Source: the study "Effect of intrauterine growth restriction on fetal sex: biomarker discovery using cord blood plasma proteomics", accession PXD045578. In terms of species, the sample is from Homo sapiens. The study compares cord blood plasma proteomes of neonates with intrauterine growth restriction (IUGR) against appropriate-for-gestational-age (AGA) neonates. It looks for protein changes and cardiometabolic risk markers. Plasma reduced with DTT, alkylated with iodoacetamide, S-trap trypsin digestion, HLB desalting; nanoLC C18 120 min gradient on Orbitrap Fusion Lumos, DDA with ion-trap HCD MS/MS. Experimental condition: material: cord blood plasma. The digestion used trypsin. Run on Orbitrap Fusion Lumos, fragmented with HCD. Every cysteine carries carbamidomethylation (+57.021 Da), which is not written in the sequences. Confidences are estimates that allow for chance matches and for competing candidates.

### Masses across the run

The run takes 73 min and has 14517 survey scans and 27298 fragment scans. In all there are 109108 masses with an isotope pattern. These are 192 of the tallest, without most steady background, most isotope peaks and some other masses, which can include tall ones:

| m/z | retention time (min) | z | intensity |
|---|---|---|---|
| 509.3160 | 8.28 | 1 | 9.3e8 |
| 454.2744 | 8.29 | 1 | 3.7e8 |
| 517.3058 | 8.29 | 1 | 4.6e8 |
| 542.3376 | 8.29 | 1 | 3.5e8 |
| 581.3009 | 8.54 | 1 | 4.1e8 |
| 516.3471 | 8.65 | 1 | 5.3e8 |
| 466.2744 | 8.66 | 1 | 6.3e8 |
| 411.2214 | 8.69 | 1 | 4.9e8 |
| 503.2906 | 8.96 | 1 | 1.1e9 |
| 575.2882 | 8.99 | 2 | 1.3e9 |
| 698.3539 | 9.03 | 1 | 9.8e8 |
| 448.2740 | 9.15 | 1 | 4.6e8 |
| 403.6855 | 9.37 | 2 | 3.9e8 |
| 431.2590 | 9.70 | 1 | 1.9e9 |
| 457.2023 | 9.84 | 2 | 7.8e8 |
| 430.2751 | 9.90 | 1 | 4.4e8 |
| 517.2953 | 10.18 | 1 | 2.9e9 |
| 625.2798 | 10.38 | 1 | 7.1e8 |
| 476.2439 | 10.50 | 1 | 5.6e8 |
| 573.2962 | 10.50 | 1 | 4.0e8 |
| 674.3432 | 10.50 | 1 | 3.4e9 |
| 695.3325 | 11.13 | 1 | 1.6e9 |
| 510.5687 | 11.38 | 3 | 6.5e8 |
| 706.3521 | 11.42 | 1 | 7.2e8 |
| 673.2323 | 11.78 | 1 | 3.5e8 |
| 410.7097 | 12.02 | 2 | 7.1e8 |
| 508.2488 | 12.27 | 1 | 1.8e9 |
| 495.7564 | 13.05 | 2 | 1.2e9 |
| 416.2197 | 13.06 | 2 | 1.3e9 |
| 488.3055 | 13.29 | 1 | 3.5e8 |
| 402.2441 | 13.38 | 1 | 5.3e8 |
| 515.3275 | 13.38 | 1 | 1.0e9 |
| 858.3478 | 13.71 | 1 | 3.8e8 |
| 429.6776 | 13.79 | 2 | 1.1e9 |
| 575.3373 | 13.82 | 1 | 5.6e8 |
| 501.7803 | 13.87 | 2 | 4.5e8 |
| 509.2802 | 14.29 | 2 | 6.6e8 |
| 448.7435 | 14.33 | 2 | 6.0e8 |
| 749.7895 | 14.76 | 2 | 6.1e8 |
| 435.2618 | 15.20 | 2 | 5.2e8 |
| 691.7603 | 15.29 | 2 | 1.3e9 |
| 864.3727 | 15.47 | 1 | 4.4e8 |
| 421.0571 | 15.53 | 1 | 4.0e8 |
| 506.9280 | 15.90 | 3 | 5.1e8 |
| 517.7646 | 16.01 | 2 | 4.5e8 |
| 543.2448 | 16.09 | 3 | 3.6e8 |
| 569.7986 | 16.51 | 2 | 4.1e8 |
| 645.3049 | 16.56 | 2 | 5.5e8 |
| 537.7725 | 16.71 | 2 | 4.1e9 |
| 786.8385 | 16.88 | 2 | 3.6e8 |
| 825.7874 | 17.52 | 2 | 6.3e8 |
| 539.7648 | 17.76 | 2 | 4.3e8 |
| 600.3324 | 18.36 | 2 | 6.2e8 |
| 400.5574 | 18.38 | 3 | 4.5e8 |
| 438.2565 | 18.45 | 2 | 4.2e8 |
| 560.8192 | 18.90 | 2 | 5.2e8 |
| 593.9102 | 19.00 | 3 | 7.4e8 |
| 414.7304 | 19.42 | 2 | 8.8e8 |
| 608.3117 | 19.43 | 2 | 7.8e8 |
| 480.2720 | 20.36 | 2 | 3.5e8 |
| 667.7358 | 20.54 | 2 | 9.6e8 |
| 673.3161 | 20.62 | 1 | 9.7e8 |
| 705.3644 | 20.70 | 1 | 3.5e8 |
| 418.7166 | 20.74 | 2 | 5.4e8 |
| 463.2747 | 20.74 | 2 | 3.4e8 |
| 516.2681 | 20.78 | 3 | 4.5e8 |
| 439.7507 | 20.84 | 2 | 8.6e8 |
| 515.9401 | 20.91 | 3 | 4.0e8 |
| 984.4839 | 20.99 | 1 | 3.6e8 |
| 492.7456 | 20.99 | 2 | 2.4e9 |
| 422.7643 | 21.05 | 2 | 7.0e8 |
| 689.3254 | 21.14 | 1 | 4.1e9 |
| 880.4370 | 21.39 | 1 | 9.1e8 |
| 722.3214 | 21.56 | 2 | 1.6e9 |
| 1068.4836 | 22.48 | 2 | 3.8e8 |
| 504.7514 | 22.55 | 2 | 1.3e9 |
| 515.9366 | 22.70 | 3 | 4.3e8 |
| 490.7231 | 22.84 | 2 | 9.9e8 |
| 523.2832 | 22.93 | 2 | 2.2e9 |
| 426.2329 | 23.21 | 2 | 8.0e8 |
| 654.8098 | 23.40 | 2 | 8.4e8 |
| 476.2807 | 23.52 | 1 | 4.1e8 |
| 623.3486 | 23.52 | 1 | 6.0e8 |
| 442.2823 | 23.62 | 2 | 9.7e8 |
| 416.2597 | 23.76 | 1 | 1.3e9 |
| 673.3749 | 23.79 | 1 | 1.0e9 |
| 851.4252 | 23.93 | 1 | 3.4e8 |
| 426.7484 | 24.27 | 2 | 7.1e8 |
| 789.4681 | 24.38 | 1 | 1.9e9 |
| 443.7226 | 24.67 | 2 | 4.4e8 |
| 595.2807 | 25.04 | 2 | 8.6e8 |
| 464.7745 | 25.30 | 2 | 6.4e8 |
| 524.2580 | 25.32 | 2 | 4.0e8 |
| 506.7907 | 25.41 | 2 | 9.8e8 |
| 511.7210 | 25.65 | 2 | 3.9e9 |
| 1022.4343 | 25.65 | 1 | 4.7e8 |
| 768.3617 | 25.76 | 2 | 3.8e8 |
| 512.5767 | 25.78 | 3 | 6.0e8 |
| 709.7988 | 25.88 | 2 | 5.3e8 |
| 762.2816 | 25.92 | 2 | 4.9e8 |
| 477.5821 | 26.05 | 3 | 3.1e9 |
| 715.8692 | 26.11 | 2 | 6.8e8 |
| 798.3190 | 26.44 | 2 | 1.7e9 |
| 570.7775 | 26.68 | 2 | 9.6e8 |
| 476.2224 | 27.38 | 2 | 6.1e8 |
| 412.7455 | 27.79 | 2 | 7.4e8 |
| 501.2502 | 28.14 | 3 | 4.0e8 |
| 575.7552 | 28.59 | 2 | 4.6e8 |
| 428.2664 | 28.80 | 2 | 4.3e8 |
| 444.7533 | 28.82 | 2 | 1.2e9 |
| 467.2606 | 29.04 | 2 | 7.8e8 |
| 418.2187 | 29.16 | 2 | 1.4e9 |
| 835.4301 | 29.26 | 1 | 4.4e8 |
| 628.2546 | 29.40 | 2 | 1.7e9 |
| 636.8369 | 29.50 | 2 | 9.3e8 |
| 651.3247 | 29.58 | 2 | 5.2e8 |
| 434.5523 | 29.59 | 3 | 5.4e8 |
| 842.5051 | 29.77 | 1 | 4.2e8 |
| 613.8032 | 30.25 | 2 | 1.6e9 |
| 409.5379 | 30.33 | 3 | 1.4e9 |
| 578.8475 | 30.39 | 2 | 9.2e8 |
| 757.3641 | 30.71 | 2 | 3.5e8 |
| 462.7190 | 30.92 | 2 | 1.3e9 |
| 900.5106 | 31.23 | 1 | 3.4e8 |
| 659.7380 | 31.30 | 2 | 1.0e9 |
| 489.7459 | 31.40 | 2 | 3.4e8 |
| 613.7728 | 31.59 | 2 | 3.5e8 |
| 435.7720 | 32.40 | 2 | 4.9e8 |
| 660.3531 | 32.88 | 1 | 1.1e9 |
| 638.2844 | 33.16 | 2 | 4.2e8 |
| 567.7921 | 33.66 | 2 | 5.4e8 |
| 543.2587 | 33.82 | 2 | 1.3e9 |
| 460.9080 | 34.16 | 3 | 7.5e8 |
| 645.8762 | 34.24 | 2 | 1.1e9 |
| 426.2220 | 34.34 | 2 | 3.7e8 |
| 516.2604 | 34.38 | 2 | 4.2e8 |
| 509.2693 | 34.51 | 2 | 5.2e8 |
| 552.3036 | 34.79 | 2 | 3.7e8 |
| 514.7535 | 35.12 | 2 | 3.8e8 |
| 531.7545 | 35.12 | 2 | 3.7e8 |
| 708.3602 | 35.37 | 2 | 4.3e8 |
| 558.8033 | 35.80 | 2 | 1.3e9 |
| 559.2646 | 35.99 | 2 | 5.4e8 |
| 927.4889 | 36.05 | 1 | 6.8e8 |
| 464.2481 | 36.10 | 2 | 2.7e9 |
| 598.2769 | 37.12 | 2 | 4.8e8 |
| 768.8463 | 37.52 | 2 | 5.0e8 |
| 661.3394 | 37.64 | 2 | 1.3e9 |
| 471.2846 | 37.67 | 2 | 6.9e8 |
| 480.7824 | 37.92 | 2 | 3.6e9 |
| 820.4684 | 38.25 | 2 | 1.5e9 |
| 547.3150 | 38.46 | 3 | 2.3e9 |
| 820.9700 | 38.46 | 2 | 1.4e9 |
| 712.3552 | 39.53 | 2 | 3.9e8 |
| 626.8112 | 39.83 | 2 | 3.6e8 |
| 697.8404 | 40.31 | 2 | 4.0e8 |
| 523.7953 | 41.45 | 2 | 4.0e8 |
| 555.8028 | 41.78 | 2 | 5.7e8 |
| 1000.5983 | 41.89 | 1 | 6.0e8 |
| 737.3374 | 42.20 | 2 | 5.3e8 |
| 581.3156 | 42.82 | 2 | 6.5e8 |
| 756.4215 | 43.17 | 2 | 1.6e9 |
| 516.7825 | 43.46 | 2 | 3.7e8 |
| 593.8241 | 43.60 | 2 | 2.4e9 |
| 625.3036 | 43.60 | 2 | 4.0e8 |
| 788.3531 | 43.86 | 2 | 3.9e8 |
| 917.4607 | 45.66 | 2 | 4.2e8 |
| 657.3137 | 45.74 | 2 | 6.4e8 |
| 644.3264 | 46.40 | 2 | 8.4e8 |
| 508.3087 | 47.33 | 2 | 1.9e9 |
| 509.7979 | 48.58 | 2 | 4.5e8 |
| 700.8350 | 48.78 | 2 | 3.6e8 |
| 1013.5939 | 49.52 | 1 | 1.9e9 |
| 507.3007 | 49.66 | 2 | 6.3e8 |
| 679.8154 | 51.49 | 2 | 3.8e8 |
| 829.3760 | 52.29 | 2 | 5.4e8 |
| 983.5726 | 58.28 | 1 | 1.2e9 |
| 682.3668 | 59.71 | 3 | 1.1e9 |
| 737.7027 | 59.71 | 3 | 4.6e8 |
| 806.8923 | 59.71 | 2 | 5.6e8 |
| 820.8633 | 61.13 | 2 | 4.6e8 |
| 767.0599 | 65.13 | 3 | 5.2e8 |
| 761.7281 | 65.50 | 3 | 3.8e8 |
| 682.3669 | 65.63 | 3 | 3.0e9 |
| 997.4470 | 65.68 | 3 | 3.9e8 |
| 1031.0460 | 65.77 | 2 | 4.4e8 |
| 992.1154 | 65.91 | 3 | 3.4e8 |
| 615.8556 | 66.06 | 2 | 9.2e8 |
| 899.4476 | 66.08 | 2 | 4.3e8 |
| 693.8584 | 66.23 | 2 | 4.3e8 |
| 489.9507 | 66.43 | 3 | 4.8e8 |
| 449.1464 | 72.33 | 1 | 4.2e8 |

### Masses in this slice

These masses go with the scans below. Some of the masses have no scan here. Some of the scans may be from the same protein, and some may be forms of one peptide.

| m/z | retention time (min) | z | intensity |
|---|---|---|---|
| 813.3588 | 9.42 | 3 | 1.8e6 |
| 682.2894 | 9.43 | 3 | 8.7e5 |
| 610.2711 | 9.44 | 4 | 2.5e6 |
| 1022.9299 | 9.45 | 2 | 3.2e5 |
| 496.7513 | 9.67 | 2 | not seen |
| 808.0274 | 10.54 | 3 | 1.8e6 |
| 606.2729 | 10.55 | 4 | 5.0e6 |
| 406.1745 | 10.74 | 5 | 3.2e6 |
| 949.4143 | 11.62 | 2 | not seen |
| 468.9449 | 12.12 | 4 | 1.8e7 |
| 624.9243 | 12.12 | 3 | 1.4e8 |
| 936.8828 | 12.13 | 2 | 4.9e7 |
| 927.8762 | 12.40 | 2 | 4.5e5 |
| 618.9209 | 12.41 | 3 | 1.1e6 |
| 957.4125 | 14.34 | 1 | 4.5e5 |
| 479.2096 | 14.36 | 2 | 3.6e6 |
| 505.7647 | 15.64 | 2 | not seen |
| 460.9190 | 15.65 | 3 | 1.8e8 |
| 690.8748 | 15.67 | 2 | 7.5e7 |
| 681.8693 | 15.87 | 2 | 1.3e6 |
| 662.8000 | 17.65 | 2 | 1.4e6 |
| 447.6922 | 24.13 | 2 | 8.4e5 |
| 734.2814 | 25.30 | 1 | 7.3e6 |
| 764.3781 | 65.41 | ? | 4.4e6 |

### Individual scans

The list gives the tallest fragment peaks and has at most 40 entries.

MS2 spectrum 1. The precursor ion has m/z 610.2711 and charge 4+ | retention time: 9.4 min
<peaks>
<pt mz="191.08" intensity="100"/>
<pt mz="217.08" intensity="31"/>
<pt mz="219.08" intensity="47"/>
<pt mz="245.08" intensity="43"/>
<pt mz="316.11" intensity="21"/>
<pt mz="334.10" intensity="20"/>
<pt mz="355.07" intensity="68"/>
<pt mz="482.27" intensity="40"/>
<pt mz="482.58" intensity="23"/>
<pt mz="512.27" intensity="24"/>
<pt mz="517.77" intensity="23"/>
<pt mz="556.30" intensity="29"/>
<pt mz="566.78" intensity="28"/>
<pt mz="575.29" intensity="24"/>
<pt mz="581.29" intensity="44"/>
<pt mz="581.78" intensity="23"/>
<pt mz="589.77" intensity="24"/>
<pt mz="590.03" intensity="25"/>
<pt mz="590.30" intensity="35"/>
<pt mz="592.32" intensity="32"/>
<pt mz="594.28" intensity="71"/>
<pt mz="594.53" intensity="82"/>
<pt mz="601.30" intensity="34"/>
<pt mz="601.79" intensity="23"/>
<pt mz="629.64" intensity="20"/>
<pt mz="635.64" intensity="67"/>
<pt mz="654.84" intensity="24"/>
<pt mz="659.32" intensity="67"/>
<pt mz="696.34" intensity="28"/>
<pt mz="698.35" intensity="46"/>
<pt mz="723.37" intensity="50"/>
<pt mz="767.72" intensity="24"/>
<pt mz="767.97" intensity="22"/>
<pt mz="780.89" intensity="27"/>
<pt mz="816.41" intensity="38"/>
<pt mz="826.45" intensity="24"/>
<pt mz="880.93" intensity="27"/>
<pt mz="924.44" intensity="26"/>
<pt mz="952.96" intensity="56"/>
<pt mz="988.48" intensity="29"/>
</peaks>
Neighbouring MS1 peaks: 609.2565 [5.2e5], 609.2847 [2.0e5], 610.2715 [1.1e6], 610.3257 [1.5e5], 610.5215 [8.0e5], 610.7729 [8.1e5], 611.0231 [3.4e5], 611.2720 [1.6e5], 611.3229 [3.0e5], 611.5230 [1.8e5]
First choice: M(ox)ADEAGSEADHEGTHSTKRGHAK, 90%
Source protein: Fibrinogen alpha chain (FGA, P02671)
Assignments:
654.84	y12²⁺
723.37	y13²⁺
482.58	y13³⁺
780.89	y14²⁺
816.41	y15²⁺
880.93	y16²⁺
924.44	y17²⁺
952.96	y18²⁺
635.64	y18³⁺
988.48	y19²⁺
659.32	y19³⁺
219.08	b2
334.10	b3
191.08	a2
594.28	precursor-CH4SO⁴⁺
217.08	int SE
245.08	int DE
594.53	precursor-CH4SO⁴⁺ isotope

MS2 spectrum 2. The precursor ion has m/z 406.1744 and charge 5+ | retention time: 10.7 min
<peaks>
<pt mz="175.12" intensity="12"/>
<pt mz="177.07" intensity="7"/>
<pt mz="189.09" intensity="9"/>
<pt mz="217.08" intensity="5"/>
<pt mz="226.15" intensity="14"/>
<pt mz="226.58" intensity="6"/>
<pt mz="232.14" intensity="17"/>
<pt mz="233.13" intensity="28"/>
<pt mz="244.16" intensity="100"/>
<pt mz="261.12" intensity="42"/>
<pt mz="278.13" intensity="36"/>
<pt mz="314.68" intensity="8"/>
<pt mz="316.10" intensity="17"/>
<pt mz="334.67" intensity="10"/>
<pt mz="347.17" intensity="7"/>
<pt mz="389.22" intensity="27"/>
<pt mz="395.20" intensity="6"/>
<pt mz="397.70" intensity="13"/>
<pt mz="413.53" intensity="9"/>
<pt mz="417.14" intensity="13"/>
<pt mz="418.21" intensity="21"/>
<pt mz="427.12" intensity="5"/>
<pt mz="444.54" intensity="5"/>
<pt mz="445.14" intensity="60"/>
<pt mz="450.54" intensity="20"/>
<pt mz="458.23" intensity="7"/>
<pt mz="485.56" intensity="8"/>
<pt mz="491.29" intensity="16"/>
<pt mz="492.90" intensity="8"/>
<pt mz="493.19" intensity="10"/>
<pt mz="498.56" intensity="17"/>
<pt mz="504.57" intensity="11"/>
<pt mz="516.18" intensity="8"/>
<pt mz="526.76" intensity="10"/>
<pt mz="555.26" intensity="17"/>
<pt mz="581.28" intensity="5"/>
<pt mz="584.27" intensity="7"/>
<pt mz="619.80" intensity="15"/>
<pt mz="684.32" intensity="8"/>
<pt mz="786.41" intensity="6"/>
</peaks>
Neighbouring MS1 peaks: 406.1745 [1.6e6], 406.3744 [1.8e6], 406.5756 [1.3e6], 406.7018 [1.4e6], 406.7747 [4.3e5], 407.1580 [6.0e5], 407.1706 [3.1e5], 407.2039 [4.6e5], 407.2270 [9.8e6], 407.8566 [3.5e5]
First choice: M(ox)AD(-h2o)EAGSEADHEGTHSTKR, 75%; or M(ox)ADE(-h2o)AGSEADHEGTHSTKR, 10%; or something else, 15%
Source protein: Fibrinogen alpha chain (FGA, P02671)
Assignments for the first candidate:
175.12	y1
491.29	y4
314.68	y5²⁺
786.41	y7
458.23	y8²⁺
526.76	y9²⁺
584.27	y10²⁺
619.80	y11²⁺
413.53	y11³⁺
684.32	y12²⁺
485.56	y13³⁺
504.57	y14³⁺
316.10	b3
445.14	b4
516.18	b5
427.12	b4-H2O
417.14	a4

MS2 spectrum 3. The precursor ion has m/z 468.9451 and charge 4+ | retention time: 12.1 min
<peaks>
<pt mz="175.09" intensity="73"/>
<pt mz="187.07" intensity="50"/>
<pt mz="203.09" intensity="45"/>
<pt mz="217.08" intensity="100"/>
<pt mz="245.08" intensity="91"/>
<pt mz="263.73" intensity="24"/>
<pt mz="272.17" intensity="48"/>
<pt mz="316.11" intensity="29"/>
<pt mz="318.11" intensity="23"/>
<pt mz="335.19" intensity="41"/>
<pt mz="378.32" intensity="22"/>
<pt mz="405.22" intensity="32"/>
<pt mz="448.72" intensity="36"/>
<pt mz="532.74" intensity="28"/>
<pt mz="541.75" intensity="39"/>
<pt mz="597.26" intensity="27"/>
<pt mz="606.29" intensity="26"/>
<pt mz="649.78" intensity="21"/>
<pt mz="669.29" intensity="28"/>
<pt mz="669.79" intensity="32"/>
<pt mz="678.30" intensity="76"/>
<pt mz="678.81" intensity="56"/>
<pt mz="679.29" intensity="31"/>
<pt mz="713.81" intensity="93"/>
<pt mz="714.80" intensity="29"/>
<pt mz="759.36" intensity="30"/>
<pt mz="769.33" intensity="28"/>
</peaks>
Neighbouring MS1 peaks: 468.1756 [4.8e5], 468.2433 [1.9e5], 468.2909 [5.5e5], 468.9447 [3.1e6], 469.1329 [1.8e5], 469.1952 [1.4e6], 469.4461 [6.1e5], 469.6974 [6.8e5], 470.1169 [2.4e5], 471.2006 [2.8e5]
First choice: MADEAGSEADHEGTHSTK, 99%
Source protein: Fibrinogen alpha chain (FGA, P02671)
Assignments:
335.19	y3
759.36	y7
448.72	y8²⁺
541.75	y10²⁺
649.78	y12²⁺
678.30	y13²⁺
713.81	y14²⁺
203.09	b2
318.11	b3
532.74	y10-H2O²⁺
597.26	y11-H2O²⁺
669.29	y13-H2O²⁺
669.79	y13-NH3²⁺
769.33	y15-H2O²⁺
175.09	a2
187.07	int AD
245.08	int DE
316.11	int ADE

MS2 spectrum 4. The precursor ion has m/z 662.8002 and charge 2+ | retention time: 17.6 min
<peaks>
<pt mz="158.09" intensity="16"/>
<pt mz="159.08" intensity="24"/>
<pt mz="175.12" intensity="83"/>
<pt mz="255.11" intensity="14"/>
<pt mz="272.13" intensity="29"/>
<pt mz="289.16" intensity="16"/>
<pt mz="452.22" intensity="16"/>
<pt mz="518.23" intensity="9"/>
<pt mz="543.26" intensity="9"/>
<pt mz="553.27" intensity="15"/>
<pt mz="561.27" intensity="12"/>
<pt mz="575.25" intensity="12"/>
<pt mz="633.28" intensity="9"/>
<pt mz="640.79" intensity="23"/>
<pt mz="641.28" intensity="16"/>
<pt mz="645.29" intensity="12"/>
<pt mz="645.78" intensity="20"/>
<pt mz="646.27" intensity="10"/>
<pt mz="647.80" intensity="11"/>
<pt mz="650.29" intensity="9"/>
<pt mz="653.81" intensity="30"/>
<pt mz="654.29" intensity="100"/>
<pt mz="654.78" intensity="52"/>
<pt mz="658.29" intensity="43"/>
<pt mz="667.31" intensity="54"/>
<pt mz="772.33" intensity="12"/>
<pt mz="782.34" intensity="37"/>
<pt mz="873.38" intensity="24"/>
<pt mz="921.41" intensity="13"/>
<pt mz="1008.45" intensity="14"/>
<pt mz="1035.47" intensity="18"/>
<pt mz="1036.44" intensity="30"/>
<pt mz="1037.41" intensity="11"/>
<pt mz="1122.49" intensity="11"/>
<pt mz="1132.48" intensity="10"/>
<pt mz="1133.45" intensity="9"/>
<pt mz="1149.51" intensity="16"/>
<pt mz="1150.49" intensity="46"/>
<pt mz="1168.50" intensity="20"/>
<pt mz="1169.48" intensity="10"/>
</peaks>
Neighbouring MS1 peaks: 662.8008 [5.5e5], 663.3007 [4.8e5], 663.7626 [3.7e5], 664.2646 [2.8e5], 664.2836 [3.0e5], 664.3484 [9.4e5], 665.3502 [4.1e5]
First choice: SANNRDNTYNR, 99%
Source protein: Fibrinogen alpha chain (FGA, P02671)
Assignments:
175.12	y1
289.16	y2
452.22	y3
553.27	y4
667.31	y5
782.34	y6
159.08	b2
543.26	b5
272.13	b5²⁺
658.29	b6
772.33	b7
873.38	b8
1036.44	b9
1150.49	b10
158.09	y1-NH3
650.29	y5-NH3
921.41	y7-NH3
518.23	y8-NH3²⁺
575.25	y9-NH3²⁺
255.11	b3-H2O
1132.48	b10-H2O
1133.45	b10-NH3
1008.45	a9
1122.49	a10
654.29	precursor-NH3²⁺

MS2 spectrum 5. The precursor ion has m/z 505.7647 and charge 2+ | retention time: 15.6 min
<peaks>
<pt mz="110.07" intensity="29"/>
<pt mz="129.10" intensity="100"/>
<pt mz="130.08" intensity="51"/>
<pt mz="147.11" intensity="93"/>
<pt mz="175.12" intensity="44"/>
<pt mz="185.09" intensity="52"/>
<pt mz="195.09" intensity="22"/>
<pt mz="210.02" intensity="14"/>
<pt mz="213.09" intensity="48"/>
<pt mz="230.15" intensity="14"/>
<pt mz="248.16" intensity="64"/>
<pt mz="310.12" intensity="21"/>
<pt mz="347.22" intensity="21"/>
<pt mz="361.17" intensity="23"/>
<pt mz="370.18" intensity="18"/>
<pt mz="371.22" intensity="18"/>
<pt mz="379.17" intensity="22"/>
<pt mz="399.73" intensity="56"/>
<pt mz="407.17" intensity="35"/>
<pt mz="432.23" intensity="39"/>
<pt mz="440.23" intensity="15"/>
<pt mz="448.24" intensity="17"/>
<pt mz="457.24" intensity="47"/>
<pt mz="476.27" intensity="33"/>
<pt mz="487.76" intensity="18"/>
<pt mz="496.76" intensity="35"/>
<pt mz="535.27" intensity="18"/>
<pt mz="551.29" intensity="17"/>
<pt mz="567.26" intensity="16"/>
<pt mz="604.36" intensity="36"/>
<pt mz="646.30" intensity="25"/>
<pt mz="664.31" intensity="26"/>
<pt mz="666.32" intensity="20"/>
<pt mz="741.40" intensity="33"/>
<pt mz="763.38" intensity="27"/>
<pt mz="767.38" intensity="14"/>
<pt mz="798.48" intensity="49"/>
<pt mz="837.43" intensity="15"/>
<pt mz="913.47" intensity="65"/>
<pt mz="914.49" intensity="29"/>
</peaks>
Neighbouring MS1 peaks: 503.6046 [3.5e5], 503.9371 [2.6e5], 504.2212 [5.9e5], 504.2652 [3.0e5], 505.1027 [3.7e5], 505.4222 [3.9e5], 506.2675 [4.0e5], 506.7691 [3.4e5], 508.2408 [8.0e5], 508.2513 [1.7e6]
First choice: PDGHKEVTK, 99%
Source protein: Fibrinogen alpha chain (FGA, P02671)
Assignments:
147.11	y1
248.16	y2
347.22	y3
476.27	y4
604.36	y5
371.22	y6²⁺
399.73	y7²⁺
913.47	y8
457.24	y8²⁺
213.09	b2
407.17	b4
535.27	b5
664.31	b6
763.38	b7
129.10	y1-H2O
130.08	y1-NH3
230.15	y2-H2O
448.24	y8-H2O²⁺
646.30	b6-H2O
185.09	a2
379.17	a4
496.76	precursor-H2O²⁺
195.09	int GH
310.12	int DGH
110.07	immonium H

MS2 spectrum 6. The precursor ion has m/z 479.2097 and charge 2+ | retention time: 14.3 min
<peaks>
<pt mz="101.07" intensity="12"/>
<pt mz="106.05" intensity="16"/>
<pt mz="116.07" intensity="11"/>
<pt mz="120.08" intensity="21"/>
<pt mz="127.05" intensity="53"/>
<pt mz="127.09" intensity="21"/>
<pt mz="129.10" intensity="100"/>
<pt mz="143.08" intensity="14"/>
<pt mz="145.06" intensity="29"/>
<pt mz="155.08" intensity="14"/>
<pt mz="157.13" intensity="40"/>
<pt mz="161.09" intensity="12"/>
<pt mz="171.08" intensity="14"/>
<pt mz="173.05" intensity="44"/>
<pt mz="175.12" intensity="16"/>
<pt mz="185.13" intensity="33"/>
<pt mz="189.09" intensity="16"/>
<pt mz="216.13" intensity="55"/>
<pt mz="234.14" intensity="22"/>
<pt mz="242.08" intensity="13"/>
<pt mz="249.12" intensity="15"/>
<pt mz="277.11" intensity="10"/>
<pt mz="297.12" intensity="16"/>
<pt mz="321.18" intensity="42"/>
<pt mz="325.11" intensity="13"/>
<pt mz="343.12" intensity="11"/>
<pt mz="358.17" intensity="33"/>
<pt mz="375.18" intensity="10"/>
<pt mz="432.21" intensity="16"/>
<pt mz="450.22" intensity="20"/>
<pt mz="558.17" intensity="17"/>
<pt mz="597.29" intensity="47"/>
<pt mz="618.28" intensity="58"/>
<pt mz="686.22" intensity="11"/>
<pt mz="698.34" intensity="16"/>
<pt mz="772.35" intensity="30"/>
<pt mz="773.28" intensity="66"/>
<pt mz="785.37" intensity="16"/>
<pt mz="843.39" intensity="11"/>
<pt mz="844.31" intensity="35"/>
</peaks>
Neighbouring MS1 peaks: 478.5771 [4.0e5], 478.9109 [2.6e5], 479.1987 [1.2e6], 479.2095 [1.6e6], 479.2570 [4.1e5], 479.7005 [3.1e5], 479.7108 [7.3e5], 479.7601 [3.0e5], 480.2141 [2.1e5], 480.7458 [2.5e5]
First choice: GDSTFESKS, 99%
Source protein: Fibrinogen alpha chain (FGA, P02671)
Assignments:
106.05	y1
234.14	y2
321.18	y3
450.22	y4
597.29	y5
698.34	y6
785.37	y7
173.05	b2
216.13	y2-H2O
432.21	y4-H2O
242.08	b3-H2O
343.12	b4-H2O
145.06	a2
120.08	immonium F

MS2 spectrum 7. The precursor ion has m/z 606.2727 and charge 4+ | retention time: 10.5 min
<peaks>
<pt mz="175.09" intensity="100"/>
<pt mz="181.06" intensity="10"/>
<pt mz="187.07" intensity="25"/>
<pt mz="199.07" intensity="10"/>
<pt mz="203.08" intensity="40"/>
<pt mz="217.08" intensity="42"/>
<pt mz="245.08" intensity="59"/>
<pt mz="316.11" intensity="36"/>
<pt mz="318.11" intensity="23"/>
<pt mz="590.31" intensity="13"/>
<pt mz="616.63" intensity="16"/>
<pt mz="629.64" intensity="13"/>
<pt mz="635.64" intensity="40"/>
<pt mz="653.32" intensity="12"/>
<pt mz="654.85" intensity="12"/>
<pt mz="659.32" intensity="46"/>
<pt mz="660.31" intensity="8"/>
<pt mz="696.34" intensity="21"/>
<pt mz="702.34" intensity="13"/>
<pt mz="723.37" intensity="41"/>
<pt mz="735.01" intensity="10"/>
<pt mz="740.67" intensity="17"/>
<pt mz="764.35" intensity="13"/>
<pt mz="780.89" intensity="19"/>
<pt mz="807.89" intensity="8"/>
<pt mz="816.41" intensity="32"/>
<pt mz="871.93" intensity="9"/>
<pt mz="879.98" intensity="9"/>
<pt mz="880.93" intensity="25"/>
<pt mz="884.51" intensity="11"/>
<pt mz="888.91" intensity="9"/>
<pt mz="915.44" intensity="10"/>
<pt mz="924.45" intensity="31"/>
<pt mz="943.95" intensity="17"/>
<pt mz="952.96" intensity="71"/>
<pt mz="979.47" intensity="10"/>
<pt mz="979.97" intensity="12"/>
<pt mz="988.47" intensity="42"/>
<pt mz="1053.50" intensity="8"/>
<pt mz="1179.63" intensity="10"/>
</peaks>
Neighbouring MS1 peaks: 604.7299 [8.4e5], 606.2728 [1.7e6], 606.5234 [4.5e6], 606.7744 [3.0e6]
Compared with scan 1, the neutral mass is about 15.99 Da lighter. The peaks in common include that scan's y14²⁺, y15²⁺, y16²⁺, y17²⁺, y18²⁺, y18³⁺, y19²⁺ and y19³⁺. Moved by the same mass: scan 1's b2 to 203.08, b3 to 318.11.
First choice: MADEAGSEADHEGTHSTKRGHAK, 99%
Source protein: Fibrinogen alpha chain (FGA, P02671)
Assignments:
884.51	y8
1179.63	y11
590.31	y11²⁺
654.85	y12²⁺
723.37	y13²⁺
780.89	y14²⁺
816.41	y15²⁺
880.93	y16²⁺
924.45	y17²⁺
616.63	y17³⁺
952.96	y18²⁺
635.64	y18³⁺
988.47	y19²⁺
659.32	y19³⁺
702.34	y20³⁺
740.67	y21³⁺
764.35	y22³⁺
203.08	b2
318.11	b3
807.89	y15-NH3²⁺
871.93	y16-H2O²⁺
915.44	y17-H2O²⁺
943.95	y18-H2O²⁺
979.47	y19-H2O²⁺
979.97	y19-NH3²⁺
175.09	a2
187.07	int AD
217.08	int SE
245.08	int DE
316.11	int ADE

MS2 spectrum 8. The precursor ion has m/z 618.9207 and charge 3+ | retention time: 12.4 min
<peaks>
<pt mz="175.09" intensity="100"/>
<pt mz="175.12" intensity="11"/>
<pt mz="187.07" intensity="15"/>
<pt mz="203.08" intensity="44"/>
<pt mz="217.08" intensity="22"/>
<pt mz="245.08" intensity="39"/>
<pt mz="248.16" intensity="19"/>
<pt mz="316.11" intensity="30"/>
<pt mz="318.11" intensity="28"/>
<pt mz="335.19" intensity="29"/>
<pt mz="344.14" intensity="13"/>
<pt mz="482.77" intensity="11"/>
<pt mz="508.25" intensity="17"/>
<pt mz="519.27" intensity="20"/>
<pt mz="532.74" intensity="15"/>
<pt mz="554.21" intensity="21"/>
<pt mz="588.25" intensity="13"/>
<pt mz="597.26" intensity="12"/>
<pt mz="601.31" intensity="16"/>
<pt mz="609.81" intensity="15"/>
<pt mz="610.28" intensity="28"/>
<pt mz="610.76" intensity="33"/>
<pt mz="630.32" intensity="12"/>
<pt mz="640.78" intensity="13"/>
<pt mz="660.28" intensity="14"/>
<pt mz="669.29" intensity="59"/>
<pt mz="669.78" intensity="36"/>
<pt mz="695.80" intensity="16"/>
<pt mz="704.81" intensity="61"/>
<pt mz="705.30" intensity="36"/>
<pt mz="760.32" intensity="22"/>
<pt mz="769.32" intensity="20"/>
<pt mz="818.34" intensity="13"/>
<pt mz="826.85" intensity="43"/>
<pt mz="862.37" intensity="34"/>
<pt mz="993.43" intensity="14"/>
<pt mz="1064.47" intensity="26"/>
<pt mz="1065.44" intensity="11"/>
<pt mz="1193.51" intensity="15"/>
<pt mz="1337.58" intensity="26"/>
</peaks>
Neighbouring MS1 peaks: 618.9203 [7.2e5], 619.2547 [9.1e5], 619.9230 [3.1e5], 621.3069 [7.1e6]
Relative to scan 3, this peptide measures about 18.01 Da lighter. The peaks in common include that scan's b2, b3 and y3. Moved by the same mass, divided by the ion's charge: that scan's y10²⁺ to 532.74, y12²⁺ to 640.78, y13²⁺ to 669.29, y14²⁺ to 704.81.
First choice: MADEAGSEAD(-h2o)HEGTHSTK, 60%; or MADEAGSEADHE(-h2o)GTHSTK, 25%; or something else, 15%
Source protein: Fibrinogen alpha chain (FGA, P02671)
Assignments for the first candidate:
248.16	y2
335.19	y3
630.32	y6
993.43	y9
1064.47	y10
532.74	y10²⁺
1193.51	y11
597.26	y11²⁺
640.78	y12²⁺
1337.58	y13
669.29	y13²⁺
704.81	y14²⁺
769.32	y15²⁺
826.85	y16²⁺
862.37	y17²⁺
203.08	b2
318.11	b3
588.25	y11-H2O²⁺
660.28	y13-H2O²⁺
695.80	y14-H2O²⁺
760.32	y15-H2O²⁺
818.34	y16-NH3²⁺
175.09	a2
187.07	int AD
217.08	int SE
245.08	int DE
316.11	int ADE

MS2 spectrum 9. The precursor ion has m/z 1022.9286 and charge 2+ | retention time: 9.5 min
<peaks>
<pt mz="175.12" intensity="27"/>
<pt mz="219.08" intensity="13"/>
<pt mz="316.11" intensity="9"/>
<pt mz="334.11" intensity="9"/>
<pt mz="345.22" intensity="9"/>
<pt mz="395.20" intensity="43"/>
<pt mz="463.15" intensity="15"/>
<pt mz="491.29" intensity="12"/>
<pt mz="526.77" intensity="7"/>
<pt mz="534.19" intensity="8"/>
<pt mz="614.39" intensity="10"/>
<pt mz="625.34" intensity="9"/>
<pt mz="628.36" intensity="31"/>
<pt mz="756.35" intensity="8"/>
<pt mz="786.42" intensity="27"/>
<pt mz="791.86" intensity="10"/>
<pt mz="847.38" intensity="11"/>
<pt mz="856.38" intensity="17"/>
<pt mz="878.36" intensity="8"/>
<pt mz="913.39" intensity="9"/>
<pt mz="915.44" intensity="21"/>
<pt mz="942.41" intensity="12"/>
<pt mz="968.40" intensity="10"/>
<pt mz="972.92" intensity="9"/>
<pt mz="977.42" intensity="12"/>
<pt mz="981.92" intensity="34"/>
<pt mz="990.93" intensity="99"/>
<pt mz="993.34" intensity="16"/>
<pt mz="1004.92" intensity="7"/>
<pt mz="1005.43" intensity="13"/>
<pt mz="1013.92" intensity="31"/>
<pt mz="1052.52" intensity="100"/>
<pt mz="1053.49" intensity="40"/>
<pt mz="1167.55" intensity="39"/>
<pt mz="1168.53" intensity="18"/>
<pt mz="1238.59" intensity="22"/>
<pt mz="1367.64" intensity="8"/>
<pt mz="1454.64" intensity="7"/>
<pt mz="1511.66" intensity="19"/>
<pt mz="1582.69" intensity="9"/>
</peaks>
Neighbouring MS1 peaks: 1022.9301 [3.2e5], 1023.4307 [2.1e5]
Compared with scan 1, this peptide measures about 393.21 Da lighter. Recurring here: that scan's b2 and b3. Shifted by that mass, divided by the ion's charge: scan 1's y13²⁺ to 526.77 (y9²⁺ here), y18²⁺ to 756.35 (y14²⁺ here), y19²⁺ to 791.86 (y15²⁺ here).
First choice: M(ox)ADEAGSEADHEGTHSTKR, 99%
Source protein: Fibrinogen alpha chain (FGA, P02671)
Assignments:
175.12	y1
491.29	y4
628.36	y5
786.42	y7
1052.52	y9
526.77	y9²⁺
1167.55	y10
1238.59	y11
1367.64	y12
1454.64	y13
1511.66	y14
756.35	y14²⁺
791.86	y15²⁺
856.38	y16²⁺
219.08	b2
334.11	b3
463.15	b4
534.19	b5
993.34	b10
847.38	y16-H2O²⁺
990.93	precursor-CH4SO²⁺
1013.92	precursor-H2O²⁺

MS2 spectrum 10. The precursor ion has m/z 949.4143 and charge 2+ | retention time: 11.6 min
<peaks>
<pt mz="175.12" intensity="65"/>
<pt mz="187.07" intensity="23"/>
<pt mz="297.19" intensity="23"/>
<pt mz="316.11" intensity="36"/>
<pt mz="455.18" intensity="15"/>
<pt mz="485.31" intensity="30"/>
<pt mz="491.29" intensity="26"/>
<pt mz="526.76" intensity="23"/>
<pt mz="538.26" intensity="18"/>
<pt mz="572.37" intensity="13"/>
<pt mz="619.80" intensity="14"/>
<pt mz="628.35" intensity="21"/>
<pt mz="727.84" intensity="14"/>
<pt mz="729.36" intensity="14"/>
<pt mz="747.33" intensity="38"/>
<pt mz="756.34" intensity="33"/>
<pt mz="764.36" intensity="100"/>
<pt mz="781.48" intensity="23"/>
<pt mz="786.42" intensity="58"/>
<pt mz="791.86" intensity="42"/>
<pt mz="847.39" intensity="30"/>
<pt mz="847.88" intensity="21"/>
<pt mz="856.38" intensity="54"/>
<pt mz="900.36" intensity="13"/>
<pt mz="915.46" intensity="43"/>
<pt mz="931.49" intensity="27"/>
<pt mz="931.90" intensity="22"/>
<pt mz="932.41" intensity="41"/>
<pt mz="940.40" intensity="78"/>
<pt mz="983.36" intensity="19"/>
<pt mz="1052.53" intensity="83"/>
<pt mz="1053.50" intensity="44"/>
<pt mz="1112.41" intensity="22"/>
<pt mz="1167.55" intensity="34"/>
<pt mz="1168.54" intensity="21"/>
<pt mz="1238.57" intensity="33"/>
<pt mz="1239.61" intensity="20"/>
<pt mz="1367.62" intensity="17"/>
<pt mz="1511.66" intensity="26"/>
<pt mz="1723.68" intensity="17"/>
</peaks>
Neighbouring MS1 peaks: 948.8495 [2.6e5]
Against scan 9, the neutral mass is about 147.03 Da lighter. Recurring here: scan 9's y9²⁺, y10, y11, y12, y14, y14²⁺, y15²⁺ and y16²⁺. Moved by the same mass: scan 9's b4 to 316.11 (b3 here).
First choice: ADEAGSEADHEGTHSTKR, 99%
Source protein: Fibrinogen alpha chain (FGA, P02671)
Assignments:
175.12	y1
491.29	y4
628.35	y5
786.42	y7
915.46	y8
1052.53	y9
526.76	y9²⁺
1167.55	y10
1238.57	y11
619.80	y11²⁺
1367.62	y12
727.84	y13²⁺
1511.66	y14
756.34	y14²⁺
791.86	y15²⁺
856.38	y16²⁺
187.07	b2
316.11	b3
983.36	b10
1112.41	b11
1723.68	b17
747.33	y14-H2O²⁺
847.88	y16-NH3²⁺
940.40	precursor-H2O²⁺

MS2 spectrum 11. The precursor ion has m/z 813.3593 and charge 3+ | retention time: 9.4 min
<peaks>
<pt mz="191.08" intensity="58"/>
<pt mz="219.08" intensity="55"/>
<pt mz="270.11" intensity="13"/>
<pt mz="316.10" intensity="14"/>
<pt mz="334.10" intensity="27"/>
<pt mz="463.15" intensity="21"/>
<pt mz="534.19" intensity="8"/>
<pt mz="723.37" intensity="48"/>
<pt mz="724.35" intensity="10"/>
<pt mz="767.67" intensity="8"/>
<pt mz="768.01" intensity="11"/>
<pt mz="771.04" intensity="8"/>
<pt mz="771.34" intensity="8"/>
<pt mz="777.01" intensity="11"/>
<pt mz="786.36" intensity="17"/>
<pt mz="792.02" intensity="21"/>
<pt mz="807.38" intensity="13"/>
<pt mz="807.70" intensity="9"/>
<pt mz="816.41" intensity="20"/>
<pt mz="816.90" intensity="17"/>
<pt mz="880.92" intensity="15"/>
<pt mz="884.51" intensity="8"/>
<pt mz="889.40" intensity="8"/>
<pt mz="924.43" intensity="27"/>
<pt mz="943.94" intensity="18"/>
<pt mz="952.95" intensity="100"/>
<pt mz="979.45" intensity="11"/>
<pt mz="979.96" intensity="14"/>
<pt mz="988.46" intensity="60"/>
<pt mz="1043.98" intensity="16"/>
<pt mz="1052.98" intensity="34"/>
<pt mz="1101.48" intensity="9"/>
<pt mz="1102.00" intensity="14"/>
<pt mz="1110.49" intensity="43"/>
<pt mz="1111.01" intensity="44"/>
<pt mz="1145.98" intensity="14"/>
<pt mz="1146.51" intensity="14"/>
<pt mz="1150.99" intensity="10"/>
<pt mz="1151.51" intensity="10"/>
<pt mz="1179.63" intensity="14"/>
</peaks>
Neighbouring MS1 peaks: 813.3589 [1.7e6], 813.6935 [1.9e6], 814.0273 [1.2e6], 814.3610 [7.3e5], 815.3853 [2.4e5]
The same neutral mass as scan 1, at another charge and at about the same time. Recurring here: scan 1's b2, b3, y13²⁺, y15²⁺, y16²⁺, y17²⁺, y18²⁺ and y19²⁺.
First choice: M(ox)ADEAGSEADHEGTHSTKRGHAK, 90%
Source protein: Fibrinogen alpha chain (FGA, P02671)
Assignments:
884.51	y8
1179.63	y11
723.37	y13²⁺
816.41	y15²⁺
880.92	y16²⁺
924.43	y17²⁺
952.95	y18²⁺
988.46	y19²⁺
1052.98	y20²⁺
1110.49	y21²⁺
219.08	b2
334.10	b3
463.15	b4
534.19	b5
943.94	y18-H2O²⁺
979.45	y19-H2O²⁺
979.96	y19-NH3²⁺
1043.98	y20-H2O²⁺
1102.00	y21-NH3²⁺
270.11	b3-CH4SO
316.10	b3-H2O
191.08	a2
792.02	precursor-CH4SO³⁺
807.70	precursor-NH3³⁺

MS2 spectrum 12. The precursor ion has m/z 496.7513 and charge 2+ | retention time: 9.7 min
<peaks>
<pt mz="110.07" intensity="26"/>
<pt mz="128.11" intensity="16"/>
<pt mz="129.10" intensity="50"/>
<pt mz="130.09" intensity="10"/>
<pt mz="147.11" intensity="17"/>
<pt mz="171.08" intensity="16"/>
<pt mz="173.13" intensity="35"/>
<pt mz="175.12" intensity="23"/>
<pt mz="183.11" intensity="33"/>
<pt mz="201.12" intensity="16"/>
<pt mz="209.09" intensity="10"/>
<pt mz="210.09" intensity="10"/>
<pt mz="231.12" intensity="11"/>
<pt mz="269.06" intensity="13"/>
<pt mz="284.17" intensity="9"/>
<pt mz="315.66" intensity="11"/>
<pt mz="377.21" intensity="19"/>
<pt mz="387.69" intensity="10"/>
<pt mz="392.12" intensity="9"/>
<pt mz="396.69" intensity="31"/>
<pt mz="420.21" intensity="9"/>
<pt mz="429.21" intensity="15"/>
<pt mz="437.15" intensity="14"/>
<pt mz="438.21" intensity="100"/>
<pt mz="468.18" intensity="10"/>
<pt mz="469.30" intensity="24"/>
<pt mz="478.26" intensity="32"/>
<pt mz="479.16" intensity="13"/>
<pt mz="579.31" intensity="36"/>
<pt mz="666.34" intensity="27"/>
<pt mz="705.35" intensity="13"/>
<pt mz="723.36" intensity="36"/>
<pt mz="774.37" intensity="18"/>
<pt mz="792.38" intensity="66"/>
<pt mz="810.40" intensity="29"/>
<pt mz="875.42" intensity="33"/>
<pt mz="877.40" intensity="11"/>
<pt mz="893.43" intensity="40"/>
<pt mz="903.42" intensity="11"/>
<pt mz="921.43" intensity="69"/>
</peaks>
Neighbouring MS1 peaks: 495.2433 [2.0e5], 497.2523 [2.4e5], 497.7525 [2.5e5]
First choice: VTS(-h2o)GSTTTTR, 90%
Source protein: Fibrinogen alpha chain (FGA, P02671)
Assignments:
175.12	y1
377.21	y3
478.26	y4
579.31	y5
666.34	y6
723.36	y7
792.38	y8
396.69	y8²⁺
893.43	y9
201.12	b2
705.35	y7-H2O
774.37	y8-H2O
387.69	y8-H2O²⁺
875.42	y9-H2O
438.21	y9-H2O²⁺
183.11	b2-H2O
173.13	a2
171.08	int TS(-h2o)

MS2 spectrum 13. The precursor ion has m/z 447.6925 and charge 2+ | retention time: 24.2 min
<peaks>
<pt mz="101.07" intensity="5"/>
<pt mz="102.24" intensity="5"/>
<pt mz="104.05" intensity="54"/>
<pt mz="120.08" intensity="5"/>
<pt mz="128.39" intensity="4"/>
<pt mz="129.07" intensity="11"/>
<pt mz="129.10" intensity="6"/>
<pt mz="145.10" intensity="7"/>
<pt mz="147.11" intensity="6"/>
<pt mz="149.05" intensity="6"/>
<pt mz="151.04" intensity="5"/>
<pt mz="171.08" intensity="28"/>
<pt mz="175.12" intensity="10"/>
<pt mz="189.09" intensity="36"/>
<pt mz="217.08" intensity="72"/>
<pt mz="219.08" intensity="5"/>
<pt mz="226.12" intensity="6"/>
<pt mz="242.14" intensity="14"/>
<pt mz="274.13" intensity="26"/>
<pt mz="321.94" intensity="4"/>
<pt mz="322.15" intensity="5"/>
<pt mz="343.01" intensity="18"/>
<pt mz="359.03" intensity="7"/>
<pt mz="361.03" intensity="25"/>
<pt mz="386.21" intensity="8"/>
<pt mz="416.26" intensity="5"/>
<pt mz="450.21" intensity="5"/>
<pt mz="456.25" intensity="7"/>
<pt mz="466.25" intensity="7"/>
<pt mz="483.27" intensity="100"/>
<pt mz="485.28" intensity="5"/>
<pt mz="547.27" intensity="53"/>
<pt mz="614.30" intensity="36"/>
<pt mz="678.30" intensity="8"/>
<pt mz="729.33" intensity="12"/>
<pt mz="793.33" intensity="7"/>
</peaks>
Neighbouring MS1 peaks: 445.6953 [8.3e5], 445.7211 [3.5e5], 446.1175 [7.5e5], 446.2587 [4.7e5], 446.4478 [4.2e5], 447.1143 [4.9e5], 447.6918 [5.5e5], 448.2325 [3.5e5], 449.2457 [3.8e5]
First choice: TDMPQM(ox)R, 98%
Source protein: Fibrinogen alpha chain (FGA, P02671)
Assignments:
175.12	y1
322.15	y2
450.21	y3
547.27	y4
274.13	y4²⁺
678.30	y5
793.33	y6
217.08	b2
386.21	y3-CH4SO
483.27	y4-CH4SO
614.30	y5-CH4SO
729.33	y6-CH4SO
189.09	a2
226.12	int PQ
101.07	immonium Q
104.05	immonium M

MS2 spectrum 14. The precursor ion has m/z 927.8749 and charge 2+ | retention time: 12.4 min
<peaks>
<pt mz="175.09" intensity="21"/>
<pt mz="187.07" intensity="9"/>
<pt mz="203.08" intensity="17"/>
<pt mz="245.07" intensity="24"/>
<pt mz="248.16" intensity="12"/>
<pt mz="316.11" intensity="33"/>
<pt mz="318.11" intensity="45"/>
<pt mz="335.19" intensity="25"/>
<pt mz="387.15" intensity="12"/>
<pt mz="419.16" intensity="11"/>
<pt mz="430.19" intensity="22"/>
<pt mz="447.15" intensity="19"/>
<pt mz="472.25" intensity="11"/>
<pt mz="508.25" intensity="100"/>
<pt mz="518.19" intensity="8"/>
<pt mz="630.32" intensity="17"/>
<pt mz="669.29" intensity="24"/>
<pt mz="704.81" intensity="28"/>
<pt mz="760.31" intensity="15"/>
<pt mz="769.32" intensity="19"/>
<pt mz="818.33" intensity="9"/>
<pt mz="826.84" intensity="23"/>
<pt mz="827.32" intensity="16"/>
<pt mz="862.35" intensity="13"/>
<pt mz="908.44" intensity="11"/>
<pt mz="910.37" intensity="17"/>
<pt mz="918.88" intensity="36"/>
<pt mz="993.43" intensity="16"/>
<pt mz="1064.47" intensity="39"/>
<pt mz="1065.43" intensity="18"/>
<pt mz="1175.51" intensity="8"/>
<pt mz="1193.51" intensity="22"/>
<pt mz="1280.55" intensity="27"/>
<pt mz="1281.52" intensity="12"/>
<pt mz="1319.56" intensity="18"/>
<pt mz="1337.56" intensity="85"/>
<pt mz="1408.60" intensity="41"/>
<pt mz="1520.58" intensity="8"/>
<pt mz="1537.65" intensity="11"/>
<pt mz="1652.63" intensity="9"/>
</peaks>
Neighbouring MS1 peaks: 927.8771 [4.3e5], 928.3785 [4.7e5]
Relative to scan 3, this peptide measures about 18.02 Da lighter. Shared peaks include that scan's b2, b3 and y3. Shifted by that mass, divided by the ion's charge: that scan's y13²⁺ to 669.29, y14²⁺ to 704.81.
First choice: MADEAGSEAD(-h2o)HEGTHSTK, 60%; or MADEAGSEADHE(-h2o)GTHSTK, 25%; or something else, 15%
Source protein: Fibrinogen alpha chain (FGA, P02671)
Assignments for the first candidate:
248.16	y2
335.19	y3
472.25	y4
630.32	y6
993.43	y9
1064.47	y10
1193.51	y11
1280.55	y12
1337.56	y13
669.29	y13²⁺
1408.60	y14
704.81	y14²⁺
1537.65	y15
769.32	y15²⁺
826.84	y16²⁺
862.35	y17²⁺
203.08	b2
318.11	b3
447.15	b4
518.19	b5
1520.58	b15
1175.51	y11-H2O
1319.56	y13-H2O
760.31	y15-H2O²⁺
818.33	y16-NH3²⁺
175.09	a2
918.88	precursor-H2O²⁺
187.07	int AD
245.07	int DE
316.11	int ADE
387.15	int ADEA

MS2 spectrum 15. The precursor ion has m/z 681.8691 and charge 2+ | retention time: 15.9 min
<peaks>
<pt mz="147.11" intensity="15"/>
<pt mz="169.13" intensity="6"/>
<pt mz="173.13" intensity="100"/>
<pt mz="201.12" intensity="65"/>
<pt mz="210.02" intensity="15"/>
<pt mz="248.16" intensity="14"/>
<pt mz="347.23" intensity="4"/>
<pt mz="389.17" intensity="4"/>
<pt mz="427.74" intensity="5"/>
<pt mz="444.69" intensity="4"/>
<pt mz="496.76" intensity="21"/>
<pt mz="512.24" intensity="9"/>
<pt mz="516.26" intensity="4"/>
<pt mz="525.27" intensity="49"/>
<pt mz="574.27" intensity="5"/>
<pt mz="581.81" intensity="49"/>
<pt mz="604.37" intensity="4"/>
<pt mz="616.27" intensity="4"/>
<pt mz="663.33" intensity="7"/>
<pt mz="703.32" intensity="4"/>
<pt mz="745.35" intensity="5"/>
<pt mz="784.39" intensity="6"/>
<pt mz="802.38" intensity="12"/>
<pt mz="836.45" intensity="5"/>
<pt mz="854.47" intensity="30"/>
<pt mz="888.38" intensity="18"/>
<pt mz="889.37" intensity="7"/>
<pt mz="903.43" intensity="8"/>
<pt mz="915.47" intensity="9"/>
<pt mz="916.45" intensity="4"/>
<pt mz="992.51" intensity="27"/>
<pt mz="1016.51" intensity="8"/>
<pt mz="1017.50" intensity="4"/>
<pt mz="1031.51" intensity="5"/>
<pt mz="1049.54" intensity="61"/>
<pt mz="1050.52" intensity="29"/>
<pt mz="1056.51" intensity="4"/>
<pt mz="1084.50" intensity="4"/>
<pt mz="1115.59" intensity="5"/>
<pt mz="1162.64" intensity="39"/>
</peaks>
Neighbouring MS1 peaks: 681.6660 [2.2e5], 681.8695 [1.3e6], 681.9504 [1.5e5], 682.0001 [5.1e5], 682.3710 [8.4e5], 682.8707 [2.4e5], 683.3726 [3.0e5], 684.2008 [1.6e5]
Compared with scan 5, the neutral mass is about 352.21 Da heavier. Recurring here: scan 5's y1, y2 and y3. Moved by the same mass: that scan's b6 to 1016.51 (b10 here), b7 to 1115.59 (b11 here).
First choice: TVIGPD(-h2o)GHKEVTK, 65%; or TVIGPDGHKE(-h2o)VTK, 15%; or something else, 20%
Source protein: Fibrinogen alpha chain (FGA, P02671)
Assignments for the first candidate:
147.11	y1
248.16	y2
347.23	y3
992.51	y9
496.76	y9²⁺
1049.54	y10
525.27	y10²⁺
581.81	y11²⁺
201.12	b2
1016.51	b10
1115.59	b11
1031.51	y10-H2O
516.26	y10-H2O²⁺
173.13	a2

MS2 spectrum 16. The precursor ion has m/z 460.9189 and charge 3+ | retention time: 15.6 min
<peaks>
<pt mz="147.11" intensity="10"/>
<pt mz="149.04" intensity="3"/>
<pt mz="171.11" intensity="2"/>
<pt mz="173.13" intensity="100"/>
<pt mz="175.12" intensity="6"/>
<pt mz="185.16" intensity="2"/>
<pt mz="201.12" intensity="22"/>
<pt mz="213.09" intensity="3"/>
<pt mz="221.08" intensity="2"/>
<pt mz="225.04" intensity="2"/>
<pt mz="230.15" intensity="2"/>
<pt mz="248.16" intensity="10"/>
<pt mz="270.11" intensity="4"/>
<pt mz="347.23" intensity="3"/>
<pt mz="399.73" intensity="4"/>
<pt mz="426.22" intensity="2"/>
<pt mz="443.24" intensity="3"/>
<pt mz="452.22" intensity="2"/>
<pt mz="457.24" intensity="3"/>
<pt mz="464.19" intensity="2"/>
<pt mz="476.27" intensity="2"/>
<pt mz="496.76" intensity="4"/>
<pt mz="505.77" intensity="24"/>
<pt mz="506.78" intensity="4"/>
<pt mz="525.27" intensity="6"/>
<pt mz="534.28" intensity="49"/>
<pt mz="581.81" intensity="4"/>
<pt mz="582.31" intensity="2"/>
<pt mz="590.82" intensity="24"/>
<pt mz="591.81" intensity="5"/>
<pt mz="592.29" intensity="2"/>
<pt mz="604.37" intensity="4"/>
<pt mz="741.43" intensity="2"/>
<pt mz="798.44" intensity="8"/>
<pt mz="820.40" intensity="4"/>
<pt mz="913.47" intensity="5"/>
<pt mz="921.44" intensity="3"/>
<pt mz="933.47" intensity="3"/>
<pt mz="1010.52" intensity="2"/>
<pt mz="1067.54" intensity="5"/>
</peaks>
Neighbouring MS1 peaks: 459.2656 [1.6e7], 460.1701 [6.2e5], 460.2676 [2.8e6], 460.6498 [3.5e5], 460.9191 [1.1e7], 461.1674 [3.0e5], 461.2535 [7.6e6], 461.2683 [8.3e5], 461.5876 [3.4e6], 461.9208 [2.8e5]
Compared with scan 5, this peptide measures about 370.22 Da heavier. Recurring here: that scan's y1, y2, y3, y4, y5, y7²⁺, y8 and y8²⁺.
First choice: TVIGPDGHKEVTK, 99%
Source protein: Fibrinogen alpha chain (FGA, P02671)
Assignments:
147.11	y1
248.16	y2
347.23	y3
476.27	y4
604.37	y5
741.43	y6
798.44	y7
399.73	y7²⁺
913.47	y8
457.24	y8²⁺
1010.52	y9
505.77	y9²⁺
1067.54	y10
534.28	y10²⁺
590.82	y11²⁺
201.12	b2
230.15	y2-H2O
496.76	y9-H2O²⁺
525.27	y10-H2O²⁺
581.81	y11-H2O²⁺
582.31	y11-NH3²⁺
173.13	a2
171.11	int IG
213.09	int PD
270.11	int GPD

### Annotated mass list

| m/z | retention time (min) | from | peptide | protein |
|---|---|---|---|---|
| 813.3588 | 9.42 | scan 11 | M(ox)ADEAGSEADHEGTHSTKRGHAK | FGA |
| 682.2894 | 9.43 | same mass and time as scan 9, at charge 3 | M(ox)ADEAGSEADHEGTHSTKR | FGA |
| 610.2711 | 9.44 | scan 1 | M(ox)ADEAGSEADHEGTHSTKRGHAK | FGA |
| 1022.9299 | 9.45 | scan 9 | M(ox)ADEAGSEADHEGTHSTKR | FGA |
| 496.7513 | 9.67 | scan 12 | VTS(-h2o)GSTTTTR | FGA |
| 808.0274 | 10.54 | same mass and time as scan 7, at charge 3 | MADEAGSEADHEGTHSTKRGHAK | FGA |
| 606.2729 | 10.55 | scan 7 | MADEAGSEADHEGTHSTKRGHAK | FGA |
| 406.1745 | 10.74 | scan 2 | M(ox)AD(-h2o)EAGSEADHEGTHSTKR (site uncertain) | FGA |
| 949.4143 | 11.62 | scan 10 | ADEAGSEADHEGTHSTKR | FGA |
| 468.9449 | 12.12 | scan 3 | MADEAGSEADHEGTHSTK | FGA |
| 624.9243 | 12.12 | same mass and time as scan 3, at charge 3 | MADEAGSEADHEGTHSTK | FGA |
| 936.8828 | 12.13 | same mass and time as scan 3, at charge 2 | MADEAGSEADHEGTHSTK | FGA |
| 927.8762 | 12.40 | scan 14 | MADEAGSEAD(-h2o)HEGTHSTK (site uncertain) | FGA |
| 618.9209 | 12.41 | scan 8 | MADEAGSEAD(-h2o)HEGTHSTK (site uncertain) | FGA |
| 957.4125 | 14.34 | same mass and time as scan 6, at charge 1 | GDSTFESKS | FGA |
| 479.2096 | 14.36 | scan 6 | GDSTFESKS | FGA |
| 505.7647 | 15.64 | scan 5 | PDGHKEVTK | FGA |
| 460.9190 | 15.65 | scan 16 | TVIGPDGHKEVTK | FGA |
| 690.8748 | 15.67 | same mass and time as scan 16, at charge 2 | TVIGPDGHKEVTK | FGA |
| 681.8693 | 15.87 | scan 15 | TVIGPD(-h2o)GHKEVTK (site uncertain) | FGA |
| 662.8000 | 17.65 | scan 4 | SANNRDNTYNR | FGA |
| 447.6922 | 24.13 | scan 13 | TDMPQM(ox)R | FGA |
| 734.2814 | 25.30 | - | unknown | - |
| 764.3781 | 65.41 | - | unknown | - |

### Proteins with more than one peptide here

- Scans 1, 2, 3, 4, 5, 6, 7, 8, 9, 10, 11, 12, 13, 14, 15 and 16: 10 peptides of Fibrinogen alpha chain (FGA, P02671). These scans cover residues 119-129, 252-258, 449-458, 468-480, 592-600 and 603-625 of its 866 residues.